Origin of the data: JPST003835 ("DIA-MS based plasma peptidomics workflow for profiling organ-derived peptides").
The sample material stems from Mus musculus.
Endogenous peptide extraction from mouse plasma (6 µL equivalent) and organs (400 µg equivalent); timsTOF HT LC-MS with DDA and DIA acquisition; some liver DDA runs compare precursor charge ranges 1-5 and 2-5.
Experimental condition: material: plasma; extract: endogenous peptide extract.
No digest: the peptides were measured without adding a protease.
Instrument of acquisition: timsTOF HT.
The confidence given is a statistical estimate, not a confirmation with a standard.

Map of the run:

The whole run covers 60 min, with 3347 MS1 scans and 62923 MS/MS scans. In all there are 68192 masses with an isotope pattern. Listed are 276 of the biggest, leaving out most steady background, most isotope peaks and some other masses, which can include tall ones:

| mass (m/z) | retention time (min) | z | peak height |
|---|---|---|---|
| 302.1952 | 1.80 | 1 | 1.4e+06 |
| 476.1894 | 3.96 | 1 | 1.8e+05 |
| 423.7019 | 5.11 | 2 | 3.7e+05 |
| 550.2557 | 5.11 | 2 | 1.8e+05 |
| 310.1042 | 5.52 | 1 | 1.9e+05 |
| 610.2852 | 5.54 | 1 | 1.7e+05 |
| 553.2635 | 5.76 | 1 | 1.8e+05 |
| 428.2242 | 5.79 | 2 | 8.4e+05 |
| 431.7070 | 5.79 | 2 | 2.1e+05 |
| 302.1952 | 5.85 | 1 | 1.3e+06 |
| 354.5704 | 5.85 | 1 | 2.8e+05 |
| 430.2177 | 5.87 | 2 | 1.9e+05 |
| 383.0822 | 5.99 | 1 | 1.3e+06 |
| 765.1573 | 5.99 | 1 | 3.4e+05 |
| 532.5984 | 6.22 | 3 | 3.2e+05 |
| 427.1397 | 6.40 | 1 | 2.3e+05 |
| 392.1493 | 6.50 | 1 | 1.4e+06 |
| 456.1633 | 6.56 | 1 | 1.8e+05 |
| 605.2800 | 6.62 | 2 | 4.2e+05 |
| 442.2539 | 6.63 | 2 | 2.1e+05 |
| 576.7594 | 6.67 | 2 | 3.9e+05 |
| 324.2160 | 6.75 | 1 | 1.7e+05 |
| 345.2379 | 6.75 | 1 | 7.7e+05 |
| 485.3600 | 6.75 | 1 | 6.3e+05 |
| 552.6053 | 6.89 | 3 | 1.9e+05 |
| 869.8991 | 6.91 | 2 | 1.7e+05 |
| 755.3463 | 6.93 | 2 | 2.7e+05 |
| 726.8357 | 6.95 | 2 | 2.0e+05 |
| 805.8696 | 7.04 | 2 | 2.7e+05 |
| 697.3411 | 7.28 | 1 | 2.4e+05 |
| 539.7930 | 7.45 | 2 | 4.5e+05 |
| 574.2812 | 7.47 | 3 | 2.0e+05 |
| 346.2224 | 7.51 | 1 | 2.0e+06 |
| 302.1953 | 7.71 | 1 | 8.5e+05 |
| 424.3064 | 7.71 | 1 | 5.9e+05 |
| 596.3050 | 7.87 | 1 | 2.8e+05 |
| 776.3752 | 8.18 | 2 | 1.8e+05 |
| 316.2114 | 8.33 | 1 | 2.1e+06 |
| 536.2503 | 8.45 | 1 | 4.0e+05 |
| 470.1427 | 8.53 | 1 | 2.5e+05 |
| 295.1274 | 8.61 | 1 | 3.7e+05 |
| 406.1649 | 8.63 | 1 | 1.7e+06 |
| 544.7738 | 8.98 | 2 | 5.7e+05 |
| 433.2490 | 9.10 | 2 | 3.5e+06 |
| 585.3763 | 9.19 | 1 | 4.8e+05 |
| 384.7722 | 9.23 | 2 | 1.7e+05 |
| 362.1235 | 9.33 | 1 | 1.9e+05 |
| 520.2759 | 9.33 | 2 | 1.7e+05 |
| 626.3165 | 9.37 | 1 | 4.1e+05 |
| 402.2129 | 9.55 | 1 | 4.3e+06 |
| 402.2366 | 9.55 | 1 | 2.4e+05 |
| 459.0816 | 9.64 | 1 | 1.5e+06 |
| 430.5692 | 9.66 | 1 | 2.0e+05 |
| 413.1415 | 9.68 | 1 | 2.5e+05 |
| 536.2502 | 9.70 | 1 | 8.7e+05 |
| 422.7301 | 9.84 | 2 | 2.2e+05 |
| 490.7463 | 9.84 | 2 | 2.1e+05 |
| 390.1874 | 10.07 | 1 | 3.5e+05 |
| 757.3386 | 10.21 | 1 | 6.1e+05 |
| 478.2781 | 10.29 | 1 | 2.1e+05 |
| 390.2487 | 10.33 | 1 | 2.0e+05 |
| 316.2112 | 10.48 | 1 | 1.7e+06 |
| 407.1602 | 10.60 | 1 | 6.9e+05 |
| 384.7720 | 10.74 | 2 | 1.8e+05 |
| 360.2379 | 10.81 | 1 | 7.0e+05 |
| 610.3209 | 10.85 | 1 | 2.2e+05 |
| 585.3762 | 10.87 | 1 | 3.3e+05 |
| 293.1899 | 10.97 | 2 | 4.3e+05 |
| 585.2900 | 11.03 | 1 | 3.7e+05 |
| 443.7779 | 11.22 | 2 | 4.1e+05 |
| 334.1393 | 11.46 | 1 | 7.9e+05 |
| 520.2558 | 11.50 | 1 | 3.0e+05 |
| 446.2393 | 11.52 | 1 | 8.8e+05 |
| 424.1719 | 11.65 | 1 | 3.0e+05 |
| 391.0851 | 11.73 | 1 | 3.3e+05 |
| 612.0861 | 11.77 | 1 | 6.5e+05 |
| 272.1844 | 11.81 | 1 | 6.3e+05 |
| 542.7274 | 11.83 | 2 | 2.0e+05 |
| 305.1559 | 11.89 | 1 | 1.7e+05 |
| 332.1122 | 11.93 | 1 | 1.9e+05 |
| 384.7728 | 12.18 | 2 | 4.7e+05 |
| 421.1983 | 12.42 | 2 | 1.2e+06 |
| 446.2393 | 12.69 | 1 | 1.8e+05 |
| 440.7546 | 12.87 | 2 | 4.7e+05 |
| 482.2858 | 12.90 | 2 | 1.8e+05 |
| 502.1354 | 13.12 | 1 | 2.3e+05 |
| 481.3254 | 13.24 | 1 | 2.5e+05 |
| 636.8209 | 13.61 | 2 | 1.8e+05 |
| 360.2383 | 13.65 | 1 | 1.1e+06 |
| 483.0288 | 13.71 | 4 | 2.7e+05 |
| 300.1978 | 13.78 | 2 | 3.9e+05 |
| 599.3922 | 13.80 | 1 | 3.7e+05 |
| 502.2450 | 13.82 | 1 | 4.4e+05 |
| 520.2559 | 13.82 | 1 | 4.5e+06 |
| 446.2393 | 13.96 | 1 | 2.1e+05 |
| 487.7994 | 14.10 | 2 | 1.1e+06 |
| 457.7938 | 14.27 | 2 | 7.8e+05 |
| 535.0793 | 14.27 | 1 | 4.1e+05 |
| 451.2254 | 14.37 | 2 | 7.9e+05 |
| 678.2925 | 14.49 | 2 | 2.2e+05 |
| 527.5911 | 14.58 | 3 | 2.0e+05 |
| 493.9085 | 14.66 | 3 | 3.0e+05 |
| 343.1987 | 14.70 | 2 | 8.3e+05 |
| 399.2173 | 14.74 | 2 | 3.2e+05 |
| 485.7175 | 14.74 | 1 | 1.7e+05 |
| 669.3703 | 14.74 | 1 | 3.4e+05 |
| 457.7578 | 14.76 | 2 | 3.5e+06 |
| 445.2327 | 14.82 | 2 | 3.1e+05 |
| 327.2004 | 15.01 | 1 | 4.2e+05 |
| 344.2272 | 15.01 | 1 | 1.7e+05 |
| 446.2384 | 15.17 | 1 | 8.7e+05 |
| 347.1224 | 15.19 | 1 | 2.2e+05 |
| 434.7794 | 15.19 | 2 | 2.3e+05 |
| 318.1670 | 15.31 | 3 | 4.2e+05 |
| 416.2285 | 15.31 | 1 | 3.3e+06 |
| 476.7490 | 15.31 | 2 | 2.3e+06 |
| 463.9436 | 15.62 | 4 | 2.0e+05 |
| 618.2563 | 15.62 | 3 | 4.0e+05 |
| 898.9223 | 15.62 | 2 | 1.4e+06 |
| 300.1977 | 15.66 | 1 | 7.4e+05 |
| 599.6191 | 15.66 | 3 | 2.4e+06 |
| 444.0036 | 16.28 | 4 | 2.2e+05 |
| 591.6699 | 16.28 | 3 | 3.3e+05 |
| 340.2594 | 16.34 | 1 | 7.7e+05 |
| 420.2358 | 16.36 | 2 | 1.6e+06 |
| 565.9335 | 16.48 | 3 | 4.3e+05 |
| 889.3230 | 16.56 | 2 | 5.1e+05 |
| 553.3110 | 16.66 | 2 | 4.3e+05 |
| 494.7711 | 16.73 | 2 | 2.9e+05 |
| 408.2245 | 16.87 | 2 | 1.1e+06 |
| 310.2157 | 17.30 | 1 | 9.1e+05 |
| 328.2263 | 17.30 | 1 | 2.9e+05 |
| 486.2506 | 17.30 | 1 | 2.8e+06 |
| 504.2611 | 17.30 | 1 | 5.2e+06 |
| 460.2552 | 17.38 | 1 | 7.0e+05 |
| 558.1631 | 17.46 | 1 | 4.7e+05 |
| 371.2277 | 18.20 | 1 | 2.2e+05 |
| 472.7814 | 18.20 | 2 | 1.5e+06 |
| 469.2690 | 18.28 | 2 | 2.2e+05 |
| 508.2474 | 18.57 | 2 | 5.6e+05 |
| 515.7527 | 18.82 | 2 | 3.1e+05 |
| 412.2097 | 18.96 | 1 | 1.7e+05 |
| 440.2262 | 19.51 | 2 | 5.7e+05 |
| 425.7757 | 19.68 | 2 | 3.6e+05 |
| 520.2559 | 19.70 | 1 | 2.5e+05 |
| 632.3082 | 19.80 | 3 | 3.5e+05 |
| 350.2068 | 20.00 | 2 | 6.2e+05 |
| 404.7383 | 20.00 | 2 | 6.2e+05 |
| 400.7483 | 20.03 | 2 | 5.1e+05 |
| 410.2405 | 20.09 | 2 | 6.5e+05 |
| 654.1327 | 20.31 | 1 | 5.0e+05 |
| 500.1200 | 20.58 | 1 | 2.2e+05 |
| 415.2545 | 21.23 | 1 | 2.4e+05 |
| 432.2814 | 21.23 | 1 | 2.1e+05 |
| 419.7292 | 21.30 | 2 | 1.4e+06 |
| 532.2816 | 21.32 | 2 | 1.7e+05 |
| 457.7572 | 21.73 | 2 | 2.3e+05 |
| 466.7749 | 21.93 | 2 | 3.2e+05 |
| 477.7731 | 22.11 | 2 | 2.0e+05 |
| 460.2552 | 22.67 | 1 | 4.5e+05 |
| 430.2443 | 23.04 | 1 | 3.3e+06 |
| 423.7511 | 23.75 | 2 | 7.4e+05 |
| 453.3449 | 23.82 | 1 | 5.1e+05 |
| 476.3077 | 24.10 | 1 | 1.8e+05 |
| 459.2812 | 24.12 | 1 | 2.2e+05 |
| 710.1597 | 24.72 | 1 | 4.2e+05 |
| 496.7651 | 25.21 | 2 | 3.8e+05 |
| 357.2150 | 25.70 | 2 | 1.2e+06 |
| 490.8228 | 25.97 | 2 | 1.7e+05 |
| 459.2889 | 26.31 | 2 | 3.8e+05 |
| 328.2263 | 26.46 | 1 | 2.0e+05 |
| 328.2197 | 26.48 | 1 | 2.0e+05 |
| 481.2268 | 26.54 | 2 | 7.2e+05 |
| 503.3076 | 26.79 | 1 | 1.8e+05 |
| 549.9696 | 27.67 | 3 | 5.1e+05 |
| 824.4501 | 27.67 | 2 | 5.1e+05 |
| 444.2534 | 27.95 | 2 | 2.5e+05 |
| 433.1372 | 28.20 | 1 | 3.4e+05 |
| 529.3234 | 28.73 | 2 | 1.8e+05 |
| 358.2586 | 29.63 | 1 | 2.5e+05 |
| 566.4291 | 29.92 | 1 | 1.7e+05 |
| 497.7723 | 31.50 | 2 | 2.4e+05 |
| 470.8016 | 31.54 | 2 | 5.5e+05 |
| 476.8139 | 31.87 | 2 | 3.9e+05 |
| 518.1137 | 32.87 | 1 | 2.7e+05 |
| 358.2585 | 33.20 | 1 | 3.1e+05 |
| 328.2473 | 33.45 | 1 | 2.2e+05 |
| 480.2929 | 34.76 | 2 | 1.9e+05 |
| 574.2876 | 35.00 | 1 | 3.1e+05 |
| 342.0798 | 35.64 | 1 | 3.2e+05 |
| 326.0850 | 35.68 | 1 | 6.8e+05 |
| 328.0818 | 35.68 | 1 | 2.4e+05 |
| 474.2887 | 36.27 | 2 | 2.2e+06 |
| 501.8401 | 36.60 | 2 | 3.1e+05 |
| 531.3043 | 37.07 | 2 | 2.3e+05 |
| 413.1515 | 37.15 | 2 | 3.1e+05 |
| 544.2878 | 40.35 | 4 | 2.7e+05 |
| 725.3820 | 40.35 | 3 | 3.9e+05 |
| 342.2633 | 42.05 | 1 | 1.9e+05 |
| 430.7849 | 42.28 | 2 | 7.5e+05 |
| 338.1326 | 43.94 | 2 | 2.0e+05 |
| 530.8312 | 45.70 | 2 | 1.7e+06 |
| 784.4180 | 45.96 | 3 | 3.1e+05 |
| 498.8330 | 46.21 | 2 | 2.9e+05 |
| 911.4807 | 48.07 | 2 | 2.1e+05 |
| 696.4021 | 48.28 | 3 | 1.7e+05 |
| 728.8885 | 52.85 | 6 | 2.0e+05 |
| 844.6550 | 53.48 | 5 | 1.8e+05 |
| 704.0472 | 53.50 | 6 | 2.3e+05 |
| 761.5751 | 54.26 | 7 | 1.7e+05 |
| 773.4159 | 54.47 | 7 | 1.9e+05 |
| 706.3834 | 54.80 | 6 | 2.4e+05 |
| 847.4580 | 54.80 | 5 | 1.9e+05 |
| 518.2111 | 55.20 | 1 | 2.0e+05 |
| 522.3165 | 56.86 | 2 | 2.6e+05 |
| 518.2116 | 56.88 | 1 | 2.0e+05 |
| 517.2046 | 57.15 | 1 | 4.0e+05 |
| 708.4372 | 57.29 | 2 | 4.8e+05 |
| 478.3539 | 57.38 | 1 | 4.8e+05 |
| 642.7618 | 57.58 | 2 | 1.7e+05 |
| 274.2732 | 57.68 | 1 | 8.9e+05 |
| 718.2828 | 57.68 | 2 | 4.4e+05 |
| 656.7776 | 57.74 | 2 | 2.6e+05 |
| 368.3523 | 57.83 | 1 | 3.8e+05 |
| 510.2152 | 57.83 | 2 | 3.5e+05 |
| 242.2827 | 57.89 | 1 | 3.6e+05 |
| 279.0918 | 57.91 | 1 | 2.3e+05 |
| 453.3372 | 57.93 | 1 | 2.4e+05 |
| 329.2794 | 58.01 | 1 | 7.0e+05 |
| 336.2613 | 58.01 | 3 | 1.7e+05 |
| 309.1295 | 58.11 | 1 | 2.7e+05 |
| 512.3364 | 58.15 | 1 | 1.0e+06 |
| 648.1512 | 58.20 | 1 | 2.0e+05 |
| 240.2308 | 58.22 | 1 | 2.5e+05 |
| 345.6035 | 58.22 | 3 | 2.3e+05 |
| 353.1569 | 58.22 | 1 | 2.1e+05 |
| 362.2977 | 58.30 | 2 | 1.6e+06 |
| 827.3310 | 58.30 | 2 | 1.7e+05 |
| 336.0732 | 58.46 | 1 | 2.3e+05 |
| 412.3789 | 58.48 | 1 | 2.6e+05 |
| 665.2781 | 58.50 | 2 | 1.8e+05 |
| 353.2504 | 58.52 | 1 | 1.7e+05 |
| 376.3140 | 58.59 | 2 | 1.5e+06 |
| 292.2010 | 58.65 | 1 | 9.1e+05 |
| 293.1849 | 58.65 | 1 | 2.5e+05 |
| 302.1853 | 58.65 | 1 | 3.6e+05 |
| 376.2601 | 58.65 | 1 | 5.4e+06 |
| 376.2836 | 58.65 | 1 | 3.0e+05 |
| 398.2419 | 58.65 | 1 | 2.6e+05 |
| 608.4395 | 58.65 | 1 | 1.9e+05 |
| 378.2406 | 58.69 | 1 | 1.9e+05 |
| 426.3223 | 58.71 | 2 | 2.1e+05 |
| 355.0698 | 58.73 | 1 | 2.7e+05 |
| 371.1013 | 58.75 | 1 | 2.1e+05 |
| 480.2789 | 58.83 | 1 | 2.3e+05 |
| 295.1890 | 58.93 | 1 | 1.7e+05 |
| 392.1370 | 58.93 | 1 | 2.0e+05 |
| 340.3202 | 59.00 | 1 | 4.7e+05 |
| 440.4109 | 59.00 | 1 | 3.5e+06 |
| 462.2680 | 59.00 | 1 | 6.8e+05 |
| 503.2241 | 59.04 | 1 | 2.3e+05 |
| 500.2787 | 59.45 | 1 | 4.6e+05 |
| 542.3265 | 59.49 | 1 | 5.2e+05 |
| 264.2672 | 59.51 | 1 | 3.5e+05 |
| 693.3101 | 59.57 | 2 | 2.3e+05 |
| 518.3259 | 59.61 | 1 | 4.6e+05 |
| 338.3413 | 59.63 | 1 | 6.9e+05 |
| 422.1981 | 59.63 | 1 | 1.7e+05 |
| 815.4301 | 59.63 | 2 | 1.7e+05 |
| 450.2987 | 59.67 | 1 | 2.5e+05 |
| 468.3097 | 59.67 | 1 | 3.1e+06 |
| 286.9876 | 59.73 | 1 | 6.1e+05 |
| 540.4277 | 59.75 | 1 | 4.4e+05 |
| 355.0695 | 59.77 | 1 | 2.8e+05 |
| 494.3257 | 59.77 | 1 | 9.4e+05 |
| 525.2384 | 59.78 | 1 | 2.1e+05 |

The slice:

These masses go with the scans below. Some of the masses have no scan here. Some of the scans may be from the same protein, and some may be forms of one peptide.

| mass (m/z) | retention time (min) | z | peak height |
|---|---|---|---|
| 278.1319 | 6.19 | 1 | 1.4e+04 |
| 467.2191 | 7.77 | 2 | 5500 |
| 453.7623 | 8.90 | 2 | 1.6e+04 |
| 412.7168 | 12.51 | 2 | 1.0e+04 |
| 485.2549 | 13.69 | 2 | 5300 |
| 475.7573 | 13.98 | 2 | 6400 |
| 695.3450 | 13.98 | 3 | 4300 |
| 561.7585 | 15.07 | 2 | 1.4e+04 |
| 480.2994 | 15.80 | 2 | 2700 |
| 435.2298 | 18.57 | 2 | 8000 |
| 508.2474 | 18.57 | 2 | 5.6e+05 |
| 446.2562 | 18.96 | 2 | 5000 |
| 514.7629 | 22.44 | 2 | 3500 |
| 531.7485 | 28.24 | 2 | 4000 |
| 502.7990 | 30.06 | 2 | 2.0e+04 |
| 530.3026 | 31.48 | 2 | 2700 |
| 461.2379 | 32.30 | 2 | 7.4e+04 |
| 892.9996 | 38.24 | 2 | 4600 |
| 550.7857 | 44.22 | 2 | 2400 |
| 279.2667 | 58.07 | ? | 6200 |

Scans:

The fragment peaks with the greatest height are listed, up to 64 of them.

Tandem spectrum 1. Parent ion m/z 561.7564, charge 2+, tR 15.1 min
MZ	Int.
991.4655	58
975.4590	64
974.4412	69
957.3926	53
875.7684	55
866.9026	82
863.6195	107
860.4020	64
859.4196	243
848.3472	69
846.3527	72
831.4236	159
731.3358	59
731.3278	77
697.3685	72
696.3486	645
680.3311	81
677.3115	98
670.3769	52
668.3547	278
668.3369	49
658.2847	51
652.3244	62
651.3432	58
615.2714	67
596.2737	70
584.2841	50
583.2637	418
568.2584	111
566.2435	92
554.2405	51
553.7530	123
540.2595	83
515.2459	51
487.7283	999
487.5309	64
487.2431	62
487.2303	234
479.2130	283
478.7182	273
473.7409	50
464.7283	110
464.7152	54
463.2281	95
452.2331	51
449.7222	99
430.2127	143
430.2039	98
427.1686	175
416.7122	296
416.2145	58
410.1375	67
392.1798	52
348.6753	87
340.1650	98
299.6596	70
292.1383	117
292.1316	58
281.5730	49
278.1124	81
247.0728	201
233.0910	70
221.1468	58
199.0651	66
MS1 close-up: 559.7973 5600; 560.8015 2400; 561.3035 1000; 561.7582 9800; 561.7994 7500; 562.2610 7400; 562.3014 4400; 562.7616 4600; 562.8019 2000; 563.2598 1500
Fragment matches:
y3	427.1686
y4	540.2595
y5	677.3115
b5	583.2637
b5 2+	292.1383
b6	696.3486
b6 2+	348.6753
b7	859.4196
b7 2+	430.2127
b8 2+	487.2303
y2-NH3	247.0728
y3-NH3	410.1375
b5-NH3	566.2435
b6-NH3 2+	340.1650
b8-NH3 2+	478.7182
a6	668.3547
a7	831.4236
Peptide matches:
1. KGMEHLYNM (confidence 95%)
Source protein: Estrogen receptor (Esr1, P19785)

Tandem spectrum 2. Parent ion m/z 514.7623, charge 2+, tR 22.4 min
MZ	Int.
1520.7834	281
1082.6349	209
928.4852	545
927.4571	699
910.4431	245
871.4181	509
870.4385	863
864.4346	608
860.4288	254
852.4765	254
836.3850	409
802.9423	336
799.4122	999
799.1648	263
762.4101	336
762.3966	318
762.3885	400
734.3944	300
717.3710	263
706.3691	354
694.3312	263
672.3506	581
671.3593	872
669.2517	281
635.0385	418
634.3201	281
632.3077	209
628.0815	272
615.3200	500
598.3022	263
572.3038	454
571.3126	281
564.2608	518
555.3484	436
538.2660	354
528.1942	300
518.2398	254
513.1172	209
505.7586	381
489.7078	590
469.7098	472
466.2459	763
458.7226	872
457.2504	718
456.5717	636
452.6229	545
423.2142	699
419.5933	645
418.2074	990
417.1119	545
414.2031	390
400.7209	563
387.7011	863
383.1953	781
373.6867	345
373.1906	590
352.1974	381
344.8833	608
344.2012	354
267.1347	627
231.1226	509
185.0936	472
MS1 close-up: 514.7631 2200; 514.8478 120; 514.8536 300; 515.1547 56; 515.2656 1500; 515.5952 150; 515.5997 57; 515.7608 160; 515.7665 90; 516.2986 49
Fragment matches:
y2	267.1347
y3	414.2031
y5	671.3593
y6	799.4122
y7	870.4385
y8	927.4571
b6	615.3200
b7	762.3885
y8-NH3	910.4431
b6-NH3	598.3022
b7-NH3 2+	373.1906
b8-H2O 2+	423.2142
a7	734.3944
parent-H2O 2+	505.7586
internal AQTR	457.2504
Peptide matches:
1. TGAQTRFTF (confidence 99%)
Source protein: Bridge-like lipid transfer protein family member 1 (Bltp1, A2AAE1)

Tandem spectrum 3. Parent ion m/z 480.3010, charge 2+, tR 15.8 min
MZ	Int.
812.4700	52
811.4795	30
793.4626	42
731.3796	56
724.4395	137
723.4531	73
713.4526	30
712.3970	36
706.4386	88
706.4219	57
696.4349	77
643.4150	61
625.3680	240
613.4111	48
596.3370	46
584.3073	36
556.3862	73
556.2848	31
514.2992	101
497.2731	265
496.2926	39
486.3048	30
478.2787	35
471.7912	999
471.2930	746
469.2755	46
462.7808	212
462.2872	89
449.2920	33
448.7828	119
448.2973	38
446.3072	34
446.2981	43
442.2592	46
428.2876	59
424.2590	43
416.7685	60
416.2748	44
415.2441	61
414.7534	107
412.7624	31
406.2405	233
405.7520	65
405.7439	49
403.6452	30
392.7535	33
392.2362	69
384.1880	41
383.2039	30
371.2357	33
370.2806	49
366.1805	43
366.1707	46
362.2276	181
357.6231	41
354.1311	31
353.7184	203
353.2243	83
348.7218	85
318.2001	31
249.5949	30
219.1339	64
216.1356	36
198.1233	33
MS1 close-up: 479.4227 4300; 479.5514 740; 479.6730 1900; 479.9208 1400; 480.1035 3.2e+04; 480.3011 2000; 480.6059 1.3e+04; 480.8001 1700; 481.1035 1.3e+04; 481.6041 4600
Fragment matches:
y2	219.1339
y3	318.2001
y4	446.2981
y8 2+	416.2748
b5	514.2992
b7 2+	371.2357
b8 2+	414.7534
y4-H2O	428.2876
b4-H2O	383.2039
b4-NH3	384.1880
b5-H2O	496.2926
b5-NH3	497.2731
b6-NH3	625.3680
b7-H2O	723.4531
b7-NH3	724.4395
b7-H2O 2+	362.2276
b8-H2O 2+	405.7439
b8-NH3 2+	406.2405
a5	486.3048
parent-H2O 2+	471.2930
parent-NH3 2+	471.7912
internal SK-H2O	198.1233
internal SK	216.1356
internal KLK	370.2806
Peptide matches:
1. QGSKLKVSL (confidence 99%)
Source protein: RNA-binding protein EWS (Ewsr1, Q61545)

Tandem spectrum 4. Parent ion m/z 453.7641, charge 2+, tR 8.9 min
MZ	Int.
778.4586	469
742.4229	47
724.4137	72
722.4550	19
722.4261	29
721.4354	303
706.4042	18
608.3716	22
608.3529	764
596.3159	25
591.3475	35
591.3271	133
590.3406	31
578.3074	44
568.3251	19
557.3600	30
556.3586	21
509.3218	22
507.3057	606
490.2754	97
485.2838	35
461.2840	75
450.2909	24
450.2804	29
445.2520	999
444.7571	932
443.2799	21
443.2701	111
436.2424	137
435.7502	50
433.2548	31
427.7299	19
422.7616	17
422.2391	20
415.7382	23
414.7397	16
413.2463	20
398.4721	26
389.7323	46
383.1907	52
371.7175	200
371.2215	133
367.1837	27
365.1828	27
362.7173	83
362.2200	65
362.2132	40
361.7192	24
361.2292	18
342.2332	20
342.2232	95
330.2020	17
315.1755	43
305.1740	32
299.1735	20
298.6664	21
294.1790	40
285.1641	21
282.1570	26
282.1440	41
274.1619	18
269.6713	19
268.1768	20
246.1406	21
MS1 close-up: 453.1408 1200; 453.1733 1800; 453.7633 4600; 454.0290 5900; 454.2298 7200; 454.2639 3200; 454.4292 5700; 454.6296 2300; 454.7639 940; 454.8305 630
Fragment matches:
y2	294.1790
y3	450.2804
y4	507.3057
y5	608.3529
y6	721.4354
y7	778.4586
y7 2+	389.7323
b3	299.1735
b7 2+	371.2215
y3-NH3	433.2548
y4-NH3	490.2754
y5-H2O	590.3406
y5-NH3	591.3271
b3-NH3	282.1440
b4-NH3	383.1907
b6-NH3	596.3159
b7-NH3	724.4137
b7-H2O 2+	362.2200
parent-H2O 2+	444.7571
parent-NH3 2+	445.2520
internal TGR	315.1755
internal GRK	342.2232
internal TGRK	443.2701
Peptide matches:
1. QGLTGRKF (confidence 99%)
Source protein: Splicing factor U2AF 65 kDa subunit (U2af2, P26369)

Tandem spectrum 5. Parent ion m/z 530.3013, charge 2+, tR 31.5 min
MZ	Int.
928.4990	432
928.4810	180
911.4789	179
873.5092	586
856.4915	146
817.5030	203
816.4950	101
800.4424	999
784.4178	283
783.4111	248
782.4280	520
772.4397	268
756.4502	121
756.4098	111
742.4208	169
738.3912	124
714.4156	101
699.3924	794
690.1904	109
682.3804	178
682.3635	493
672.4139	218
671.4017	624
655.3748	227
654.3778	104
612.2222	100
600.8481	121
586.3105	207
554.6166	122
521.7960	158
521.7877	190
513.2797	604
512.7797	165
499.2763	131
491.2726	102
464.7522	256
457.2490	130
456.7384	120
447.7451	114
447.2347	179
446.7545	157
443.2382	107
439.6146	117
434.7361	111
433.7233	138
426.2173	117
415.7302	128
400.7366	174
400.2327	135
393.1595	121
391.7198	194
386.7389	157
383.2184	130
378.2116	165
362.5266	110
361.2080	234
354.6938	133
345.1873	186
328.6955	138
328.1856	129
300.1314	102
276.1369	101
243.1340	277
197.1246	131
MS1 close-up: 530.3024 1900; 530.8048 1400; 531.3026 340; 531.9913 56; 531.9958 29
Fragment matches:
y3	361.2080
y7	816.4950
y8	873.5092
b4	499.2763
b5	586.3105
b6	699.3924
b7	800.4424
b8	928.4990
b8 2+	464.7522
y2-NH3	243.1340
y7-NH3 2+	400.2327
y8-NH3	856.4915
b6-NH3	682.3635
b7-H2O	782.4280
b7-NH3	783.4111
b7-H2O 2+	391.7198
b8-NH3	911.4789
a6	671.4017
parent-NH3 2+	521.7877
Peptide matches:
1. WGVRSITQL (confidence 99%)
Source protein: Alkylglycerol monooxygenase (Agmo, Q8BS35)

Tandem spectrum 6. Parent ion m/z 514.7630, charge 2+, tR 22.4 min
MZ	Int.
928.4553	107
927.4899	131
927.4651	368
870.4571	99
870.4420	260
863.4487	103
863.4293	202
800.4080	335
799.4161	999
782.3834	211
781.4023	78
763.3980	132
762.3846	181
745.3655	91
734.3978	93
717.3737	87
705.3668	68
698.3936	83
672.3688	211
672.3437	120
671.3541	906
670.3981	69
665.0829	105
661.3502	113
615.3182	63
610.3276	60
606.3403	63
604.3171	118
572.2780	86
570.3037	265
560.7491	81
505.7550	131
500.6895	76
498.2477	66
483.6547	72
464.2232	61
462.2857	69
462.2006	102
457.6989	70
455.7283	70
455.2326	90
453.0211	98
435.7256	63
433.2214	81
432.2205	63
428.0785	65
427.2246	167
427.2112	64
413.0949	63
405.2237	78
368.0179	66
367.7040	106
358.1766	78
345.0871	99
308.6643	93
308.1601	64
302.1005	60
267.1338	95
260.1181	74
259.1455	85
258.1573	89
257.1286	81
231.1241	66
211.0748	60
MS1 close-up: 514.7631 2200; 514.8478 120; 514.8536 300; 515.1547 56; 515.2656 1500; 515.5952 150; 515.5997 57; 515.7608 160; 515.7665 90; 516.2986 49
Same precursor as scan 2 and at about the same time. Recurring here: that scan's b6, b7, y2, y5, y6, y7 and y8.
Fragment matches:
y2	267.1338
y4	570.3037
y5	671.3541
y6	799.4161
y7	870.4420
y7 2+	435.7256
y8	927.4651
b4	358.1766
b6	615.3182
b6 2+	308.1601
b7	762.3846
b8	863.4293
b8 2+	432.2205
y6-H2O	781.4023
y6-NH3	782.3834
y7-NH3 2+	427.2112
y8-H2O 2+	455.2326
y8-NH3 2+	455.7283
b7-NH3	745.3655
parent-H2O 2+	505.7550
internal TR	258.1573
internal TRF	405.2237
Peptide matches:
1. TGAQTRFTF (confidence 99%)
Source protein: Bridge-like lipid transfer protein family member 1 (Bltp1, A2AAE1)

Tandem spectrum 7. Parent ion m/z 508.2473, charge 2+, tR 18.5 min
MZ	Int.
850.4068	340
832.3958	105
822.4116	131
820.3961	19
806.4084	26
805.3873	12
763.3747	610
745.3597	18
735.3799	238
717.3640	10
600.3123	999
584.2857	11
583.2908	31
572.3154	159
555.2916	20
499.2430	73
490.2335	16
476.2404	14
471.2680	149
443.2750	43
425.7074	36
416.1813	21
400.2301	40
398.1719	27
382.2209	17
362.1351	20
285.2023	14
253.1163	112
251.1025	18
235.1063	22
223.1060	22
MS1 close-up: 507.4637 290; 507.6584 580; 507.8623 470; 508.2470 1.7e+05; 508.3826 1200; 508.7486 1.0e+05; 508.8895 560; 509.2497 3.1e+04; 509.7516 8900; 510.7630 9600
Fragment matches:
y2	253.1163
y3	416.1813
b4	400.2301
b5	471.2680
b6	600.3123
b7	763.3747
b8	850.4068
b8 2+	425.7074
y2-H2O	235.1063
y3-H2O	398.1719
b4-H2O	382.2209
b6-NH3	583.2908
b7-H2O	745.3597
b8-H2O	832.3958
a3	285.2023
a5	443.2750
a6	572.3154
a7	735.3799
a8	822.4116
parent-H2O 2+	499.2430
internal YS-CO	223.1060
internal YS	251.1025
Peptide matches:
1. RGVSAEYSF (confidence 99%)
Source protein: Sorting and assembly machinery component 50 homolog (Samm50, Q8BGH2)

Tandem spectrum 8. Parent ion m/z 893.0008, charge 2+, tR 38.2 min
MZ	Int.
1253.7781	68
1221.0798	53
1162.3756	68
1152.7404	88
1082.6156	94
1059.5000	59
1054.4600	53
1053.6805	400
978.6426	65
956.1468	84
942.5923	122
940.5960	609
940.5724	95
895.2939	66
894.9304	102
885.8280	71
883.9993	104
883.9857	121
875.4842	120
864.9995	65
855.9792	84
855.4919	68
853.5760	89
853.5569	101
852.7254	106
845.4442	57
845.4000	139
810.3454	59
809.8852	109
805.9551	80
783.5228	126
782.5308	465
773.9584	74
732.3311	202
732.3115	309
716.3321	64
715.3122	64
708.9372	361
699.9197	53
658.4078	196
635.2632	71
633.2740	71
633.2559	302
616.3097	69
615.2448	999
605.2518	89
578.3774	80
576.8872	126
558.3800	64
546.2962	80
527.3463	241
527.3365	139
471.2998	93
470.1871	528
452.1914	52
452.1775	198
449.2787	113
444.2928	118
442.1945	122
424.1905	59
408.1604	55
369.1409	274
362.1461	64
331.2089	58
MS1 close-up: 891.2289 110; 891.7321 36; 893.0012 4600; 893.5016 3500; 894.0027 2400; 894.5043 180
Fragment matches:
y3	331.2089
y4	444.2928
y7	782.5308
y8	853.5569
y9	940.5960
y10	1053.6805
y10 2+	527.3463
y11	1152.7404
y11 2+	576.8872
y12 2+	658.4078
y13 2+	708.9372
b3	369.1409
b4	470.1871
b5	633.2559
b6	732.3115
b7	845.4000
b14 2+	805.9551
b15 2+	855.4919
y13-H2O 2+	699.9197
b4-H2O	452.1775
b5-H2O	615.2448
a4	442.1945
parent-H2O 2+	883.9993
Peptide matches:
1. [Gln->pyro-Glu]-QEQTYVISAPKILRVG (confidence 99%)
Source protein: Complement C5 (C5, P06684)

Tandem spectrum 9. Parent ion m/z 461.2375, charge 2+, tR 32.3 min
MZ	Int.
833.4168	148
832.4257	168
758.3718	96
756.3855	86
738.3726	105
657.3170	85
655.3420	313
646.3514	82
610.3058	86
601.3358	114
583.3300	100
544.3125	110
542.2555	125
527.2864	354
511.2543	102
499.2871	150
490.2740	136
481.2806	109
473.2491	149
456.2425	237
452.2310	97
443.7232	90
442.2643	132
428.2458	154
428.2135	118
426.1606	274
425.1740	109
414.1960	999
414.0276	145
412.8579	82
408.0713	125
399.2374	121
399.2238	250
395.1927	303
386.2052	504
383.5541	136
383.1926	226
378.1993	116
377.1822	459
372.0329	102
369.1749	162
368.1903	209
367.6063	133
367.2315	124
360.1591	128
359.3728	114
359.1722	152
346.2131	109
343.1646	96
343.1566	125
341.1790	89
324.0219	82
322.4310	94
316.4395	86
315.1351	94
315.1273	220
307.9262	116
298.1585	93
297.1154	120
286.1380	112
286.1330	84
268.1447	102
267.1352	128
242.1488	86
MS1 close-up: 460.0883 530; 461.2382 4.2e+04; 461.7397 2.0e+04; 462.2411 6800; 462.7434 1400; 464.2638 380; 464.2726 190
Fragment matches:
y2	267.1352
y3	395.1927
b4	315.1273
b5	414.1960
b6	527.2864
b7	655.3420
b8	756.3855
y3-H2O	377.1822
y4-H2O	490.2740
y8-H2O	832.4257
y8-NH3	833.4168
b4-H2O	297.1154
b8-H2O	738.3726
a5	386.2052
a6	499.2871
parent-H2O 2+	452.2310
internal ADV	286.1380
internal ADVL	399.2238
internal VLQT	442.2643
internal DVLQ	456.2425
Peptide matches:
1. AGADVLQTF (confidence 99%)
Source protein: S-methylmethionine--homocysteine S-methyltransferase BHMT2 (Bhmt2, Q91WS4)

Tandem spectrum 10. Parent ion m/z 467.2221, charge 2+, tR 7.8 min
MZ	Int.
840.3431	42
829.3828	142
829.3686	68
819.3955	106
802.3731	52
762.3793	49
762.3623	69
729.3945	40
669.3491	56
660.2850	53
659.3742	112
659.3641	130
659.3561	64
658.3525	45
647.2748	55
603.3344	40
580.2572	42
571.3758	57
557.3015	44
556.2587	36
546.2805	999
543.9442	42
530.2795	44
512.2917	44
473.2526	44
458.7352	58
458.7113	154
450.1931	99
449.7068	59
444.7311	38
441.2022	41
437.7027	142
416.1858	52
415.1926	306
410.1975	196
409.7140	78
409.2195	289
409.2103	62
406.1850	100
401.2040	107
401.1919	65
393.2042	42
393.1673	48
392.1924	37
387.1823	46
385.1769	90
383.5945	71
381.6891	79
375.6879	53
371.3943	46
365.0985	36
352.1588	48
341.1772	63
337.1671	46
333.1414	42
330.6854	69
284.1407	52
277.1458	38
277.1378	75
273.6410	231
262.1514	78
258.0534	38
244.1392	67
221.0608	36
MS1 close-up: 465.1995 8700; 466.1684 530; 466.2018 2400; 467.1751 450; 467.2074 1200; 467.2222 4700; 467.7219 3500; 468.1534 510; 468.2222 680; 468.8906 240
Fragment matches:
y3	409.2195
y4	546.2805
y4 2+	273.6410
y5	659.3641
y6	762.3793
y6 2+	381.6891
y7	819.3955
y7 2+	410.1975
y3-NH3	392.1924
y7-NH3	802.3731
y7-H2O 2+	401.1919
b3-NH3	258.0534
parent-NH3 2+	458.7113
internal RS	244.1392
Peptide matches:
1. NGCIHRSF (confidence 99%)
Source protein: STE20-related kinase adapter protein beta (Stradb, Q8K4T3)

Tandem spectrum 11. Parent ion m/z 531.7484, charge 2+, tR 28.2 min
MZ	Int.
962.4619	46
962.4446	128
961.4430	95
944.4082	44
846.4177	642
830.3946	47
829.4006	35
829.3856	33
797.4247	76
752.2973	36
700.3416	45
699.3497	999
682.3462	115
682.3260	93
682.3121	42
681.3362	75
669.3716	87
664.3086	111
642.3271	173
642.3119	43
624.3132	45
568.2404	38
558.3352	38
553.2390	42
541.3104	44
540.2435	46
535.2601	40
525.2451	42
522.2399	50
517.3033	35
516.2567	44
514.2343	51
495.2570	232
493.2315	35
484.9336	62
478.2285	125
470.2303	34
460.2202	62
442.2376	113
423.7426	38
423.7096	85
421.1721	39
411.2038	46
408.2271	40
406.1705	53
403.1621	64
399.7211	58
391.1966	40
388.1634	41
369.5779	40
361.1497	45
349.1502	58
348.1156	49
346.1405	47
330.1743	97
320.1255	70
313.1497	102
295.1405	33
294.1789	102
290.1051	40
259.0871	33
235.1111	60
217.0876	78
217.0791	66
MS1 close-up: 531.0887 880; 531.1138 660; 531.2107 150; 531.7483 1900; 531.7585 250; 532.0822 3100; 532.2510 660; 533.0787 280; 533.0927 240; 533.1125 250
Fragment matches:
y2	294.1789
y3	408.2271
y4	495.2570
y5	642.3271
y6	699.3497
y7	846.4177
y7 2+	423.7096
y8	961.4430
b2	217.0791
b4	421.1721
b5	568.2404
y3-NH3	391.1966
y4-NH3	478.2285
y5-H2O	624.3132
y5-NH3 2+	313.1497
y6-H2O	681.3362
y6-NH3	682.3260
y7-NH3	829.3856
y8-NH3	944.4082
b3-H2O	346.1405
b4-H2O	403.1621
b7-NH3	752.2973
a5	540.2435
internal DFG	320.1255
internal FSN	349.1502
internal GFSN	406.1705
Peptide matches:
1. TDFGFSNKF (confidence 99%)
Source protein: SNF-related serine/threonine-protein kinase (Snrk, Q8VDU5)

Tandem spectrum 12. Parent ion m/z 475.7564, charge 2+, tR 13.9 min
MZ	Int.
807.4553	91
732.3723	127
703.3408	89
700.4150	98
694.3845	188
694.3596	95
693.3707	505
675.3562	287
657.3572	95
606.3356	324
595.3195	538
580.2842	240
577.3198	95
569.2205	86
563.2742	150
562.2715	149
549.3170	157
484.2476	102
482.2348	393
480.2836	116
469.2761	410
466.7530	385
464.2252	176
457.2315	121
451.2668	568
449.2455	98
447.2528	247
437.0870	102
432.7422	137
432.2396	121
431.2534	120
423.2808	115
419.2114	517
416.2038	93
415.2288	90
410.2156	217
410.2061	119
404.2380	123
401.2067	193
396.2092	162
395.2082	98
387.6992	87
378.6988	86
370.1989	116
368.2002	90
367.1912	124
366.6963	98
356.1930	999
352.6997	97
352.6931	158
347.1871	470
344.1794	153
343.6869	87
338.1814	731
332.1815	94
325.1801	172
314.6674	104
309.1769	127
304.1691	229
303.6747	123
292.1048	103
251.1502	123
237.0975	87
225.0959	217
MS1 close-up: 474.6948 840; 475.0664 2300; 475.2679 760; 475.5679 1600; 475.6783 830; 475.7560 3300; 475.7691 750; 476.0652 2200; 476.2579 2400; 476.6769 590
Fragment matches:
y3	356.1930
y4	469.2761
y5	606.3356
y5 2+	303.6747
y6	693.3707
y6 2+	347.1871
y8 2+	432.2396
b5	482.2348
b6	595.3195
b7	732.3723
b7 2+	366.6963
b8 2+	410.2061
y3-H2O	338.1814
y4-H2O	451.2668
y6-H2O	675.3562
b5-H2O	464.2252
b8-H2O 2+	401.2067
parent-H2O 2+	466.7530
internal SH	225.0959
internal HL	251.1502
Peptide matches:
1. SGLSHLHSL (confidence 99%)
Source protein: STE20-related kinase adapter protein beta (Stradb, Q8K4T3)

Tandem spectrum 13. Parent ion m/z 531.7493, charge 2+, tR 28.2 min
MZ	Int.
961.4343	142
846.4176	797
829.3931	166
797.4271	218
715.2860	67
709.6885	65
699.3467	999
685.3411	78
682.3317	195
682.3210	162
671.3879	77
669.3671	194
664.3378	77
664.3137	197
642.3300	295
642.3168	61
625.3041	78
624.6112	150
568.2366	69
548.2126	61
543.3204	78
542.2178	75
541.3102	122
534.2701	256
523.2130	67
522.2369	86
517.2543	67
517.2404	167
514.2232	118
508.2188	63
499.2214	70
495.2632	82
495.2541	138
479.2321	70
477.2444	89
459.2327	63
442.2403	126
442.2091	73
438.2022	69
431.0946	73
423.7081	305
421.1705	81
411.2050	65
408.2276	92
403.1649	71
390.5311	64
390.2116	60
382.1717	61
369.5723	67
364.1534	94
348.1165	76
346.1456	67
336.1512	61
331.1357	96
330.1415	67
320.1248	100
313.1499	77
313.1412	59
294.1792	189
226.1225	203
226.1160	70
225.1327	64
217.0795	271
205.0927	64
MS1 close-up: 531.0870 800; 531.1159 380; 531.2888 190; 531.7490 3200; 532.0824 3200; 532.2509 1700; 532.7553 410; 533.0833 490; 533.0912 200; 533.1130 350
Same precursor as scan 11 and at about the same time. Recurring here: that scan's y2, y3, y4, y5, y6, y7, y7 2+ and y8.
Fragment matches:
y2	294.1792
y3	408.2276
y4	495.2541
y5	642.3300
y6	699.3467
y7	846.4176
y7 2+	423.7081
y8	961.4343
b2	217.0795
b3	364.1534
b4	421.1705
b5	568.2366
y3-H2O	390.2116
y4-H2O	477.2444
y5-NH3	625.3041
y5-NH3 2+	313.1499
y6-NH3	682.3210
y7-NH3	829.3931
b3-H2O	346.1456
b4-H2O	403.1649
a3	336.1512
internal DFG	320.1248
Peptide matches:
1. TDFGFSNKF (confidence 99%)
Source protein: SNF-related serine/threonine-protein kinase (Snrk, Q8VDU5)

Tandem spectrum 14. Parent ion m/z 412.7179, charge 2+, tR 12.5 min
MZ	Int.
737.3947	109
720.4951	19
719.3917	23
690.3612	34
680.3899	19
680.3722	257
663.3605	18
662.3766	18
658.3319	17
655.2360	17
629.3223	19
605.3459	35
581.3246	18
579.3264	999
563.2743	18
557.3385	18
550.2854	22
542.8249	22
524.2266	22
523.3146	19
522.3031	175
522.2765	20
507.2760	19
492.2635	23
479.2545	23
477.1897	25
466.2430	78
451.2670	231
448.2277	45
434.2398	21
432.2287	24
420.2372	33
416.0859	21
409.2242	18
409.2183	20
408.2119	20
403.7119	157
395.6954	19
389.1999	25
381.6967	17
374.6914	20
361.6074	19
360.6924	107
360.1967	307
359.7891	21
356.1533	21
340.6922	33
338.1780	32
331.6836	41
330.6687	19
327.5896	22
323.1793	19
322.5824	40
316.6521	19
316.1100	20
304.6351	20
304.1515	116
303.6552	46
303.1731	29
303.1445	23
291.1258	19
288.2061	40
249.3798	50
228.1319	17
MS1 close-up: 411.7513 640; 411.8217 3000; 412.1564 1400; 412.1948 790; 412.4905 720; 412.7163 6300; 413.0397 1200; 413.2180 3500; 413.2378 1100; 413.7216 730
Fragment matches:
y2	288.2061
y3	451.2670
y4	522.3031
y5	579.3264
y6	680.3722
y6 2+	340.6922
y7	737.3947
y3-NH3	434.2398
y6-H2O 2+	331.6836
y7-H2O	719.3917
y7-H2O 2+	360.1967
y7-NH3 2+	360.6924
b5-H2O	356.1533
parent-H2O 2+	403.7119
internal GAYR	448.2277
Peptide matches:
1. SGTGAYRL (confidence 99%)
Source protein: Integrator complex subunit 5 (Ints5, Q8CHT3)

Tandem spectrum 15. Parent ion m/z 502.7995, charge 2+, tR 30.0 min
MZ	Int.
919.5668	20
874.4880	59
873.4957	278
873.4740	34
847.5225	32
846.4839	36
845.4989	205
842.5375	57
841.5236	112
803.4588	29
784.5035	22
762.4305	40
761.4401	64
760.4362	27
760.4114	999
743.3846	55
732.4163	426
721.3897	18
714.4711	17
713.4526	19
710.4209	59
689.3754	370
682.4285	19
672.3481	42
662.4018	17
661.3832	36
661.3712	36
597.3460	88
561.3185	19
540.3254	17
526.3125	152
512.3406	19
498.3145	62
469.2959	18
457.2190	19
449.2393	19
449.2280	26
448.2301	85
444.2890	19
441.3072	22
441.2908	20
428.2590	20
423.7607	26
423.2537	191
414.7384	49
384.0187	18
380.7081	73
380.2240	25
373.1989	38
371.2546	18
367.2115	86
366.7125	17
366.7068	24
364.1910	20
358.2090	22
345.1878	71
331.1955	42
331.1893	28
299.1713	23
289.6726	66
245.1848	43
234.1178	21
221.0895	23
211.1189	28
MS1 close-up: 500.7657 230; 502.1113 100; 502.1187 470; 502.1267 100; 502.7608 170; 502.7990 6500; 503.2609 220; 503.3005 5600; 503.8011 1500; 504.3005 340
Fragment matches:
y2	245.1848
y4	444.2890
y6	713.4526
y7	784.5035
y8	841.5236
b2	221.0895
b4	448.2301
b5	561.3185
b6	689.3754
b6 2+	345.1878
b7	760.4114
b7 2+	380.7081
b8	873.4957
b6-NH3	672.3481
b7-NH3	743.3846
a7	732.4163
a8	845.4989
Peptide matches:
1. YGARIQALL (confidence 99%)
Source protein: Catalase (Cat, P24270)

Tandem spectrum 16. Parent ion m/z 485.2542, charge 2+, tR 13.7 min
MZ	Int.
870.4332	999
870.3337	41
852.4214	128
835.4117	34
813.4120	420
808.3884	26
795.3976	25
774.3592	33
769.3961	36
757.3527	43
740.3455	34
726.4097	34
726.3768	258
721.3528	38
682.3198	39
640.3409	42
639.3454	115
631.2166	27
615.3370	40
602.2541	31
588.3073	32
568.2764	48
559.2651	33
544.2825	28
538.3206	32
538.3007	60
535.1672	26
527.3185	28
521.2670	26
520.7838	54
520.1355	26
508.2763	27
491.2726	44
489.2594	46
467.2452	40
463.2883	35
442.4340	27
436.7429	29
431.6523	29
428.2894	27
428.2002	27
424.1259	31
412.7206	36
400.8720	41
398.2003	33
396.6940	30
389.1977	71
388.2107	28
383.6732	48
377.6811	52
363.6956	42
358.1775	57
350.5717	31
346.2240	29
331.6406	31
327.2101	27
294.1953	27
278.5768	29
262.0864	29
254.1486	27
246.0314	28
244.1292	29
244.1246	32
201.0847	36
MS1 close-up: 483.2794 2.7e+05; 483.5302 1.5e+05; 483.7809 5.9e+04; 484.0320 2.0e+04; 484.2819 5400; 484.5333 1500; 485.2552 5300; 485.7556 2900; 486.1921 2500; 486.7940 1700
Fragment matches:
y4	538.3007
y5	639.3454
y6	726.3768
y6 2+	363.6956
y7	813.4120
y8	870.4332
b3	244.1292
b6	588.3073
y4-NH3	521.2670
y7-H2O	795.3976
y7-H2O 2+	398.2003
y8-H2O	852.4214
Peptide matches:
1. VGSSTRYSL (confidence 99%)
Source protein: Lysine-specific demethylase 2A (Kdm2a, P59997)

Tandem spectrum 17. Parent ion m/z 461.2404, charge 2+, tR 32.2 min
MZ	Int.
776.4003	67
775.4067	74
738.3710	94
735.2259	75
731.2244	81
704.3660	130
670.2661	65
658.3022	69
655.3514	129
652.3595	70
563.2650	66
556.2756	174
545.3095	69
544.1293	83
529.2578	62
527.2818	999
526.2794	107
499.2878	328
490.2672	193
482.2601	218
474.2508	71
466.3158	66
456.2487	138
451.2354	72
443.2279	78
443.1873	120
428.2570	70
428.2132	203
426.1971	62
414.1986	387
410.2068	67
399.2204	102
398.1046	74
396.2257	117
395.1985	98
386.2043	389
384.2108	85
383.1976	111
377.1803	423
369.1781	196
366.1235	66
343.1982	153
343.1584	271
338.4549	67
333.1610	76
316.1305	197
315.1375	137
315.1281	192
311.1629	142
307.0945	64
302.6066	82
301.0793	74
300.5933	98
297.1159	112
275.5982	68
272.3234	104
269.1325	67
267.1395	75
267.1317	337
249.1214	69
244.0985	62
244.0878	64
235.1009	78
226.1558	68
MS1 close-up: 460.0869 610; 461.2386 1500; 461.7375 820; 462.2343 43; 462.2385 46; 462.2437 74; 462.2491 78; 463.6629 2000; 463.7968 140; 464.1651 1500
Same precursor as scan 9 and at about the same time. The peaks in common include that scan's b4, b5, b6, b7, y2 and y3.
Fragment matches:
y2	267.1317
y3	395.1985
b4	315.1281
b5	414.1986
b6	527.2818
b7	655.3514
y2-H2O	249.1214
y3-H2O	377.1803
y4-H2O	490.2672
y6-H2O	704.3660
y7-H2O	775.4067
b4-H2O	297.1159
b8-H2O	738.3710
a5	386.2043
a6	499.2878
internal GADV	343.1584
internal LQT	343.1982
internal ADVL	399.2204
internal DVLQ	456.2487
Peptide matches:
1. AGADVLQTF (confidence 95%)
Source protein: S-methylmethionine--homocysteine S-methyltransferase BHMT2 (Bhmt2, Q91WS4)

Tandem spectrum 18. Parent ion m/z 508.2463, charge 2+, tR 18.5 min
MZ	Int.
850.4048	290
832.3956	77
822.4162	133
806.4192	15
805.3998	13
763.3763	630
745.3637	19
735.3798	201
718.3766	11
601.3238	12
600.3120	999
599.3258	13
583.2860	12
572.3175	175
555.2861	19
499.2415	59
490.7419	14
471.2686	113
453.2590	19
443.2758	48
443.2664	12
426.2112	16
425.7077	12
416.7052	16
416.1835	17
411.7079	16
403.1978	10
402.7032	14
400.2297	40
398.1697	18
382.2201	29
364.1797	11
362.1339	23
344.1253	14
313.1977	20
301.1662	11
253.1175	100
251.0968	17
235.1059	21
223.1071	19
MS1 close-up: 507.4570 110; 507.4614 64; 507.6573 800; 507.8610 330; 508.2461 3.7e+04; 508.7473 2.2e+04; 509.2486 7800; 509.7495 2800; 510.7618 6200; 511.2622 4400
The same precursor as scan 7 and at about the same time. Recurring here: that scan's b4, b5, b6, b7, b8, b8 2+, y2 and y3.
Fragment matches:
y2	253.1175
y3	416.1835
b3	313.1977
b4	400.2297
b5	471.2686
b6	600.3120
b7	763.3763
b8	850.4048
b8 2+	425.7077
y2-H2O	235.1059
y3-H2O	398.1697
b4-H2O	382.2201
b5-H2O	453.2590
b6-NH3	583.2860
b7-H2O	745.3637
b8-H2O	832.3956
b8-H2O 2+	416.7052
a5	443.2758
a6	572.3175
a7	735.3798
a8	822.4162
parent-H2O 2+	499.2415
Peptide matches:
1. RGVSAEYSF (confidence 99%)
Source protein: Sorting and assembly machinery component 50 homolog (Samm50, Q8BGH2)

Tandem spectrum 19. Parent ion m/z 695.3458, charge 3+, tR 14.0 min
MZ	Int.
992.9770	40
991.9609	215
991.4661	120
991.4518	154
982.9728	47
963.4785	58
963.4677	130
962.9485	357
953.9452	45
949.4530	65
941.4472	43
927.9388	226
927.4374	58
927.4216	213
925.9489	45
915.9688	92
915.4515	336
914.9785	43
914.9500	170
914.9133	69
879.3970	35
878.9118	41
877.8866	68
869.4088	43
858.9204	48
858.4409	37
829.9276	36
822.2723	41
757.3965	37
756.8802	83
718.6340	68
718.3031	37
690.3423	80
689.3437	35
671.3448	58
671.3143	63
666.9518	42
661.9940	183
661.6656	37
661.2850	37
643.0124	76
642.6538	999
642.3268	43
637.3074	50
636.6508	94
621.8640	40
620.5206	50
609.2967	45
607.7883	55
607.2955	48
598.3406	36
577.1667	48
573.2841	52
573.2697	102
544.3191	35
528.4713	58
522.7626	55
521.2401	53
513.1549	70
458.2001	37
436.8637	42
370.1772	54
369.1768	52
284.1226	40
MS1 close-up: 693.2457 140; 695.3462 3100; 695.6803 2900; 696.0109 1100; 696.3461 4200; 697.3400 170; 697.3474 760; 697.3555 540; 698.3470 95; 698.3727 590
Fragment matches: none made
Peptide matches: no reliable match

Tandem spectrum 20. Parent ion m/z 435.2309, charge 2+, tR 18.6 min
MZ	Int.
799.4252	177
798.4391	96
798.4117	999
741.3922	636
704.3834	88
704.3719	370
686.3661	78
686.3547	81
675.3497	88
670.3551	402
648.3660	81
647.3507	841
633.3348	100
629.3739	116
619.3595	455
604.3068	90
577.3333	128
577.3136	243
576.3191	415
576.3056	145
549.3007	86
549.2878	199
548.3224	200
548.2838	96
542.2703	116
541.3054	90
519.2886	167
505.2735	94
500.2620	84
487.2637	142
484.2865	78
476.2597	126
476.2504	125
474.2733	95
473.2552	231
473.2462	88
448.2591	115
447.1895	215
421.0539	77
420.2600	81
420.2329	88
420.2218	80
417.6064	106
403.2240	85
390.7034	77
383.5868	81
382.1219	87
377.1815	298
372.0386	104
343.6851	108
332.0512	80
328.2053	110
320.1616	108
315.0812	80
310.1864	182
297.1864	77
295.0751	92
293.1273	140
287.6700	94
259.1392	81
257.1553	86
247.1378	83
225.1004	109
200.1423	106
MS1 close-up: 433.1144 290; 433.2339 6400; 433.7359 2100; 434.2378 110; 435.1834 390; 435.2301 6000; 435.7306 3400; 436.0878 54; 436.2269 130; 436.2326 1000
Fragment matches:
y6	670.3551
y7	741.3922
y8	798.4117
b6	548.2838
b7	647.3507
b8	704.3719
b4-H2O	310.1864
b5-H2O	473.2462
b8-H2O	686.3661
b8-H2O 2+	343.6851
a7	619.3595
internal YGV	320.1616
internal YGVG	377.1815
internal GAKY	420.2218
Peptide matches:
1. AGAKYGVGF (confidence 99%)
Source protein: Aconitate hydratase, mitochondrial (Aco2, Q99KI0)

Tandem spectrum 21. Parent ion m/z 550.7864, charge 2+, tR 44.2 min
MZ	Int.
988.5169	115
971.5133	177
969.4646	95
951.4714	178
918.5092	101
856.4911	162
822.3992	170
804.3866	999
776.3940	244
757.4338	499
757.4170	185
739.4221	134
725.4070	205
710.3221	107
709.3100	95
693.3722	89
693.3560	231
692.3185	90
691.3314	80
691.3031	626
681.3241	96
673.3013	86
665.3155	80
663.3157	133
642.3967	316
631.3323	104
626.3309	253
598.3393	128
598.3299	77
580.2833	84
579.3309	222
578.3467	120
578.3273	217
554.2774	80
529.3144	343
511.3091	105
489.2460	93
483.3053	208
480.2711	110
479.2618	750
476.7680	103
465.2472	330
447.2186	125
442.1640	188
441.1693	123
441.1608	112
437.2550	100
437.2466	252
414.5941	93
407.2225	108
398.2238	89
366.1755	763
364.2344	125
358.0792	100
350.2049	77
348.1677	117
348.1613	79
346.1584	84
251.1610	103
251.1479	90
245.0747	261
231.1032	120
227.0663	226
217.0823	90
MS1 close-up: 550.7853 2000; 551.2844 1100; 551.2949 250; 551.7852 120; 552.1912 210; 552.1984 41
Fragment matches:
y4	529.3144
y5	642.3967
y6	757.4170
y7	856.4911
y8	971.5133
b2	245.0747
b6	709.3100
b7	822.3992
b8	969.4646
y6-H2O	739.4221
b2-H2O	227.0663
b4-H2O	441.1608
b6-H2O	691.3031
b6-H2O 2+	346.1584
b7-H2O	804.3866
b8-H2O	951.4714
a2	217.0823
internal LHL	364.2344
internal DLH	366.1755
internal VDLH	465.2472
internal DLHL	479.2618
Peptide matches:
1. EDVDLHLFL (confidence 99%)
Source protein: Bridge-like lipid transfer protein family member 1 (Bltp1, A2AAE1)

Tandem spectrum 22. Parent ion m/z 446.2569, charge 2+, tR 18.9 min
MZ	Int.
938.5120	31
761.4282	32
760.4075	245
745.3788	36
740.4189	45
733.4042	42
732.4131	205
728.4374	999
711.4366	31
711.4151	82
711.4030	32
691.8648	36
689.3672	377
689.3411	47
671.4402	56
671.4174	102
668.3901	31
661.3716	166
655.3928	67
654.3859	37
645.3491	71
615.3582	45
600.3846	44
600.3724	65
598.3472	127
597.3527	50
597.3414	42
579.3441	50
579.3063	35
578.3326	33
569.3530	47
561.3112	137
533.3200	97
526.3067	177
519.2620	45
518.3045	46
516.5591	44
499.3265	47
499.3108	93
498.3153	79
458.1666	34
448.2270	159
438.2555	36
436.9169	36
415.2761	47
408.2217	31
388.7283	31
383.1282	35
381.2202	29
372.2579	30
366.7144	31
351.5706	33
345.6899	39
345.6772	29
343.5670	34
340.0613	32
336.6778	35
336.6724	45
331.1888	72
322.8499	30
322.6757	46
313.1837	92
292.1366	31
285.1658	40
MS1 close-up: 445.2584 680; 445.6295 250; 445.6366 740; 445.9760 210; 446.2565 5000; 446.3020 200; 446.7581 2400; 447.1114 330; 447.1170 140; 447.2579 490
Relative to scan 15, this peptide measures about 113.09 Da lighter. Shared peaks include scan 15's b4, b5, b6 and b7. Moved by the same mass: that scan's y7 to 671.4174 (y6 here), y8 to 728.4374 (y7 here).
Fragment matches:
y5	600.3846
y6	671.4174
y7	728.4374
b4	448.2270
b5	561.3112
b6	689.3672
b7	760.4075
y3-H2O	313.1837
y6-NH3	654.3859
y7-NH3	711.4151
b6-NH3 2+	336.6778
a5	533.3200
a6	661.3716
a7	732.4131
internal GAR	285.1658
Peptide matches:
1. YGARIQAL (confidence 99%)
Source protein: Catalase (Cat, P24270)

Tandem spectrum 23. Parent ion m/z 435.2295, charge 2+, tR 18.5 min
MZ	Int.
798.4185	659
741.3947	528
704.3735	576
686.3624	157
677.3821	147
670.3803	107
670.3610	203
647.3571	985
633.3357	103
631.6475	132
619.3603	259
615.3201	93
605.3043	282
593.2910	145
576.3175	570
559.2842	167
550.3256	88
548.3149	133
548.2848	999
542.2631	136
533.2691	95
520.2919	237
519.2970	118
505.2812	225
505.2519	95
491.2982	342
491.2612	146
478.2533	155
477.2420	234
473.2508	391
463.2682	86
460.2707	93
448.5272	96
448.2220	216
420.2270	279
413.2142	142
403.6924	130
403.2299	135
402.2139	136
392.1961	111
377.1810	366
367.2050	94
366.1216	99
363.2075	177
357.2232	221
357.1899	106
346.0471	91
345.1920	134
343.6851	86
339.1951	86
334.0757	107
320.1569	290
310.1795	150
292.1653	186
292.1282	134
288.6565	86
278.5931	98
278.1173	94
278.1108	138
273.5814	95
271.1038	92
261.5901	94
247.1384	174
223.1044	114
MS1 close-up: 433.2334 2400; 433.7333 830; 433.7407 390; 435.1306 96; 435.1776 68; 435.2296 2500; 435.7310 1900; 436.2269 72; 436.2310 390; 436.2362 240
Same precursor as scan 20 and at about the same time. The peaks in common include that scan's b6, b7, b8, y6, y7 and y8.
Fragment matches:
y2	223.1044
y5	542.2631
y6	670.3610
y7	741.3947
y8	798.4185
b5	491.2612
b6	548.2848
b7	647.3571
b8	704.3735
b5-H2O	473.2508
b8-H2O	686.3624
b8-H2O 2+	343.6851
a5	463.2682
a6	520.2919
a7	619.3603
internal YGVG	377.1810
internal GAKY	420.2270
Peptide matches:
1. AGAKYGVGF (confidence 99%)
Source protein: Aconitate hydratase, mitochondrial (Aco2, Q99KI0)

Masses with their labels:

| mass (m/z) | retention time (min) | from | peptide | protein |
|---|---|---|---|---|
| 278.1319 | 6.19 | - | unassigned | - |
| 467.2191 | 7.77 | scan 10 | NGCIHRSF | Stradb |
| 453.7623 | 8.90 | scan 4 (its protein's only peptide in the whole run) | QGLTGRKF | U2af2 (rests on one peptide) |
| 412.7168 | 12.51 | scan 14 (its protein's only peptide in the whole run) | SGTGAYRL | Ints5 (rests on one peptide) |
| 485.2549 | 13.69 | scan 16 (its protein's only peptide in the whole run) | VGSSTRYSL | Kdm2a (rests on one peptide) |
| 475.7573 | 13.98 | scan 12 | SGLSHLHSL | Stradb |
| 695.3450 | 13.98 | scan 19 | unassigned | - |
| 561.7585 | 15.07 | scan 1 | KGMEHLYNM | Esr1 |
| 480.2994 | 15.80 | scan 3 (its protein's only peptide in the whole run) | QGSKLKVSL | Ewsr1 (rests on one peptide) |
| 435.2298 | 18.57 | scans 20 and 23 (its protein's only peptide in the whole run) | AGAKYGVGF | Aco2 (rests on one peptide) |
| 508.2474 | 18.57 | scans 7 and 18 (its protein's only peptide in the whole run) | RGVSAEYSF | Samm50 (rests on one peptide) |
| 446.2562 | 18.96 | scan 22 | YGARIQAL | Cat |
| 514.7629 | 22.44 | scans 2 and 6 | TGAQTRFTF | Bltp1 |
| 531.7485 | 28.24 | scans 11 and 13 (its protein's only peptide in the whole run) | TDFGFSNKF | Snrk (rests on one peptide) |
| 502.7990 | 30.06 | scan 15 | YGARIQALL | Cat |
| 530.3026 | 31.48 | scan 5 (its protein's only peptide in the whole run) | WGVRSITQL | Agmo (rests on one peptide) |
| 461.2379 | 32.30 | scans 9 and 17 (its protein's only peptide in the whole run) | AGADVLQTF | Bhmt2 (rests on one peptide) |
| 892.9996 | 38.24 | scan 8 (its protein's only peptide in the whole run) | [Gln->pyro-Glu]-QEQTYVISAPKILRVG | C5 (rests on one peptide) |
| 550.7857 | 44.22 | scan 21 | EDVDLHLFL | Bltp1 |
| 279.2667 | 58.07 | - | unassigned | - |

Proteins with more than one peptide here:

- Scans 2, 6 and 21: 2 peptides of Bridge-like lipid transfer protein family member 1 (Bltp1, A2AAE1). These scans cover residues 586-594 and 3012-3020 of its 5005 residues.
- Scans 10 and 12: 2 peptides of STE20-related kinase adapter protein beta (Stradb, Q8K4T3). These scans cover residues 178-185 and 201-209 of its 418 residues.
- Scans 15 and 22: 2 peptides of Catalase (Cat, P24270). These scans cover residues 489-497 of its 527 residues.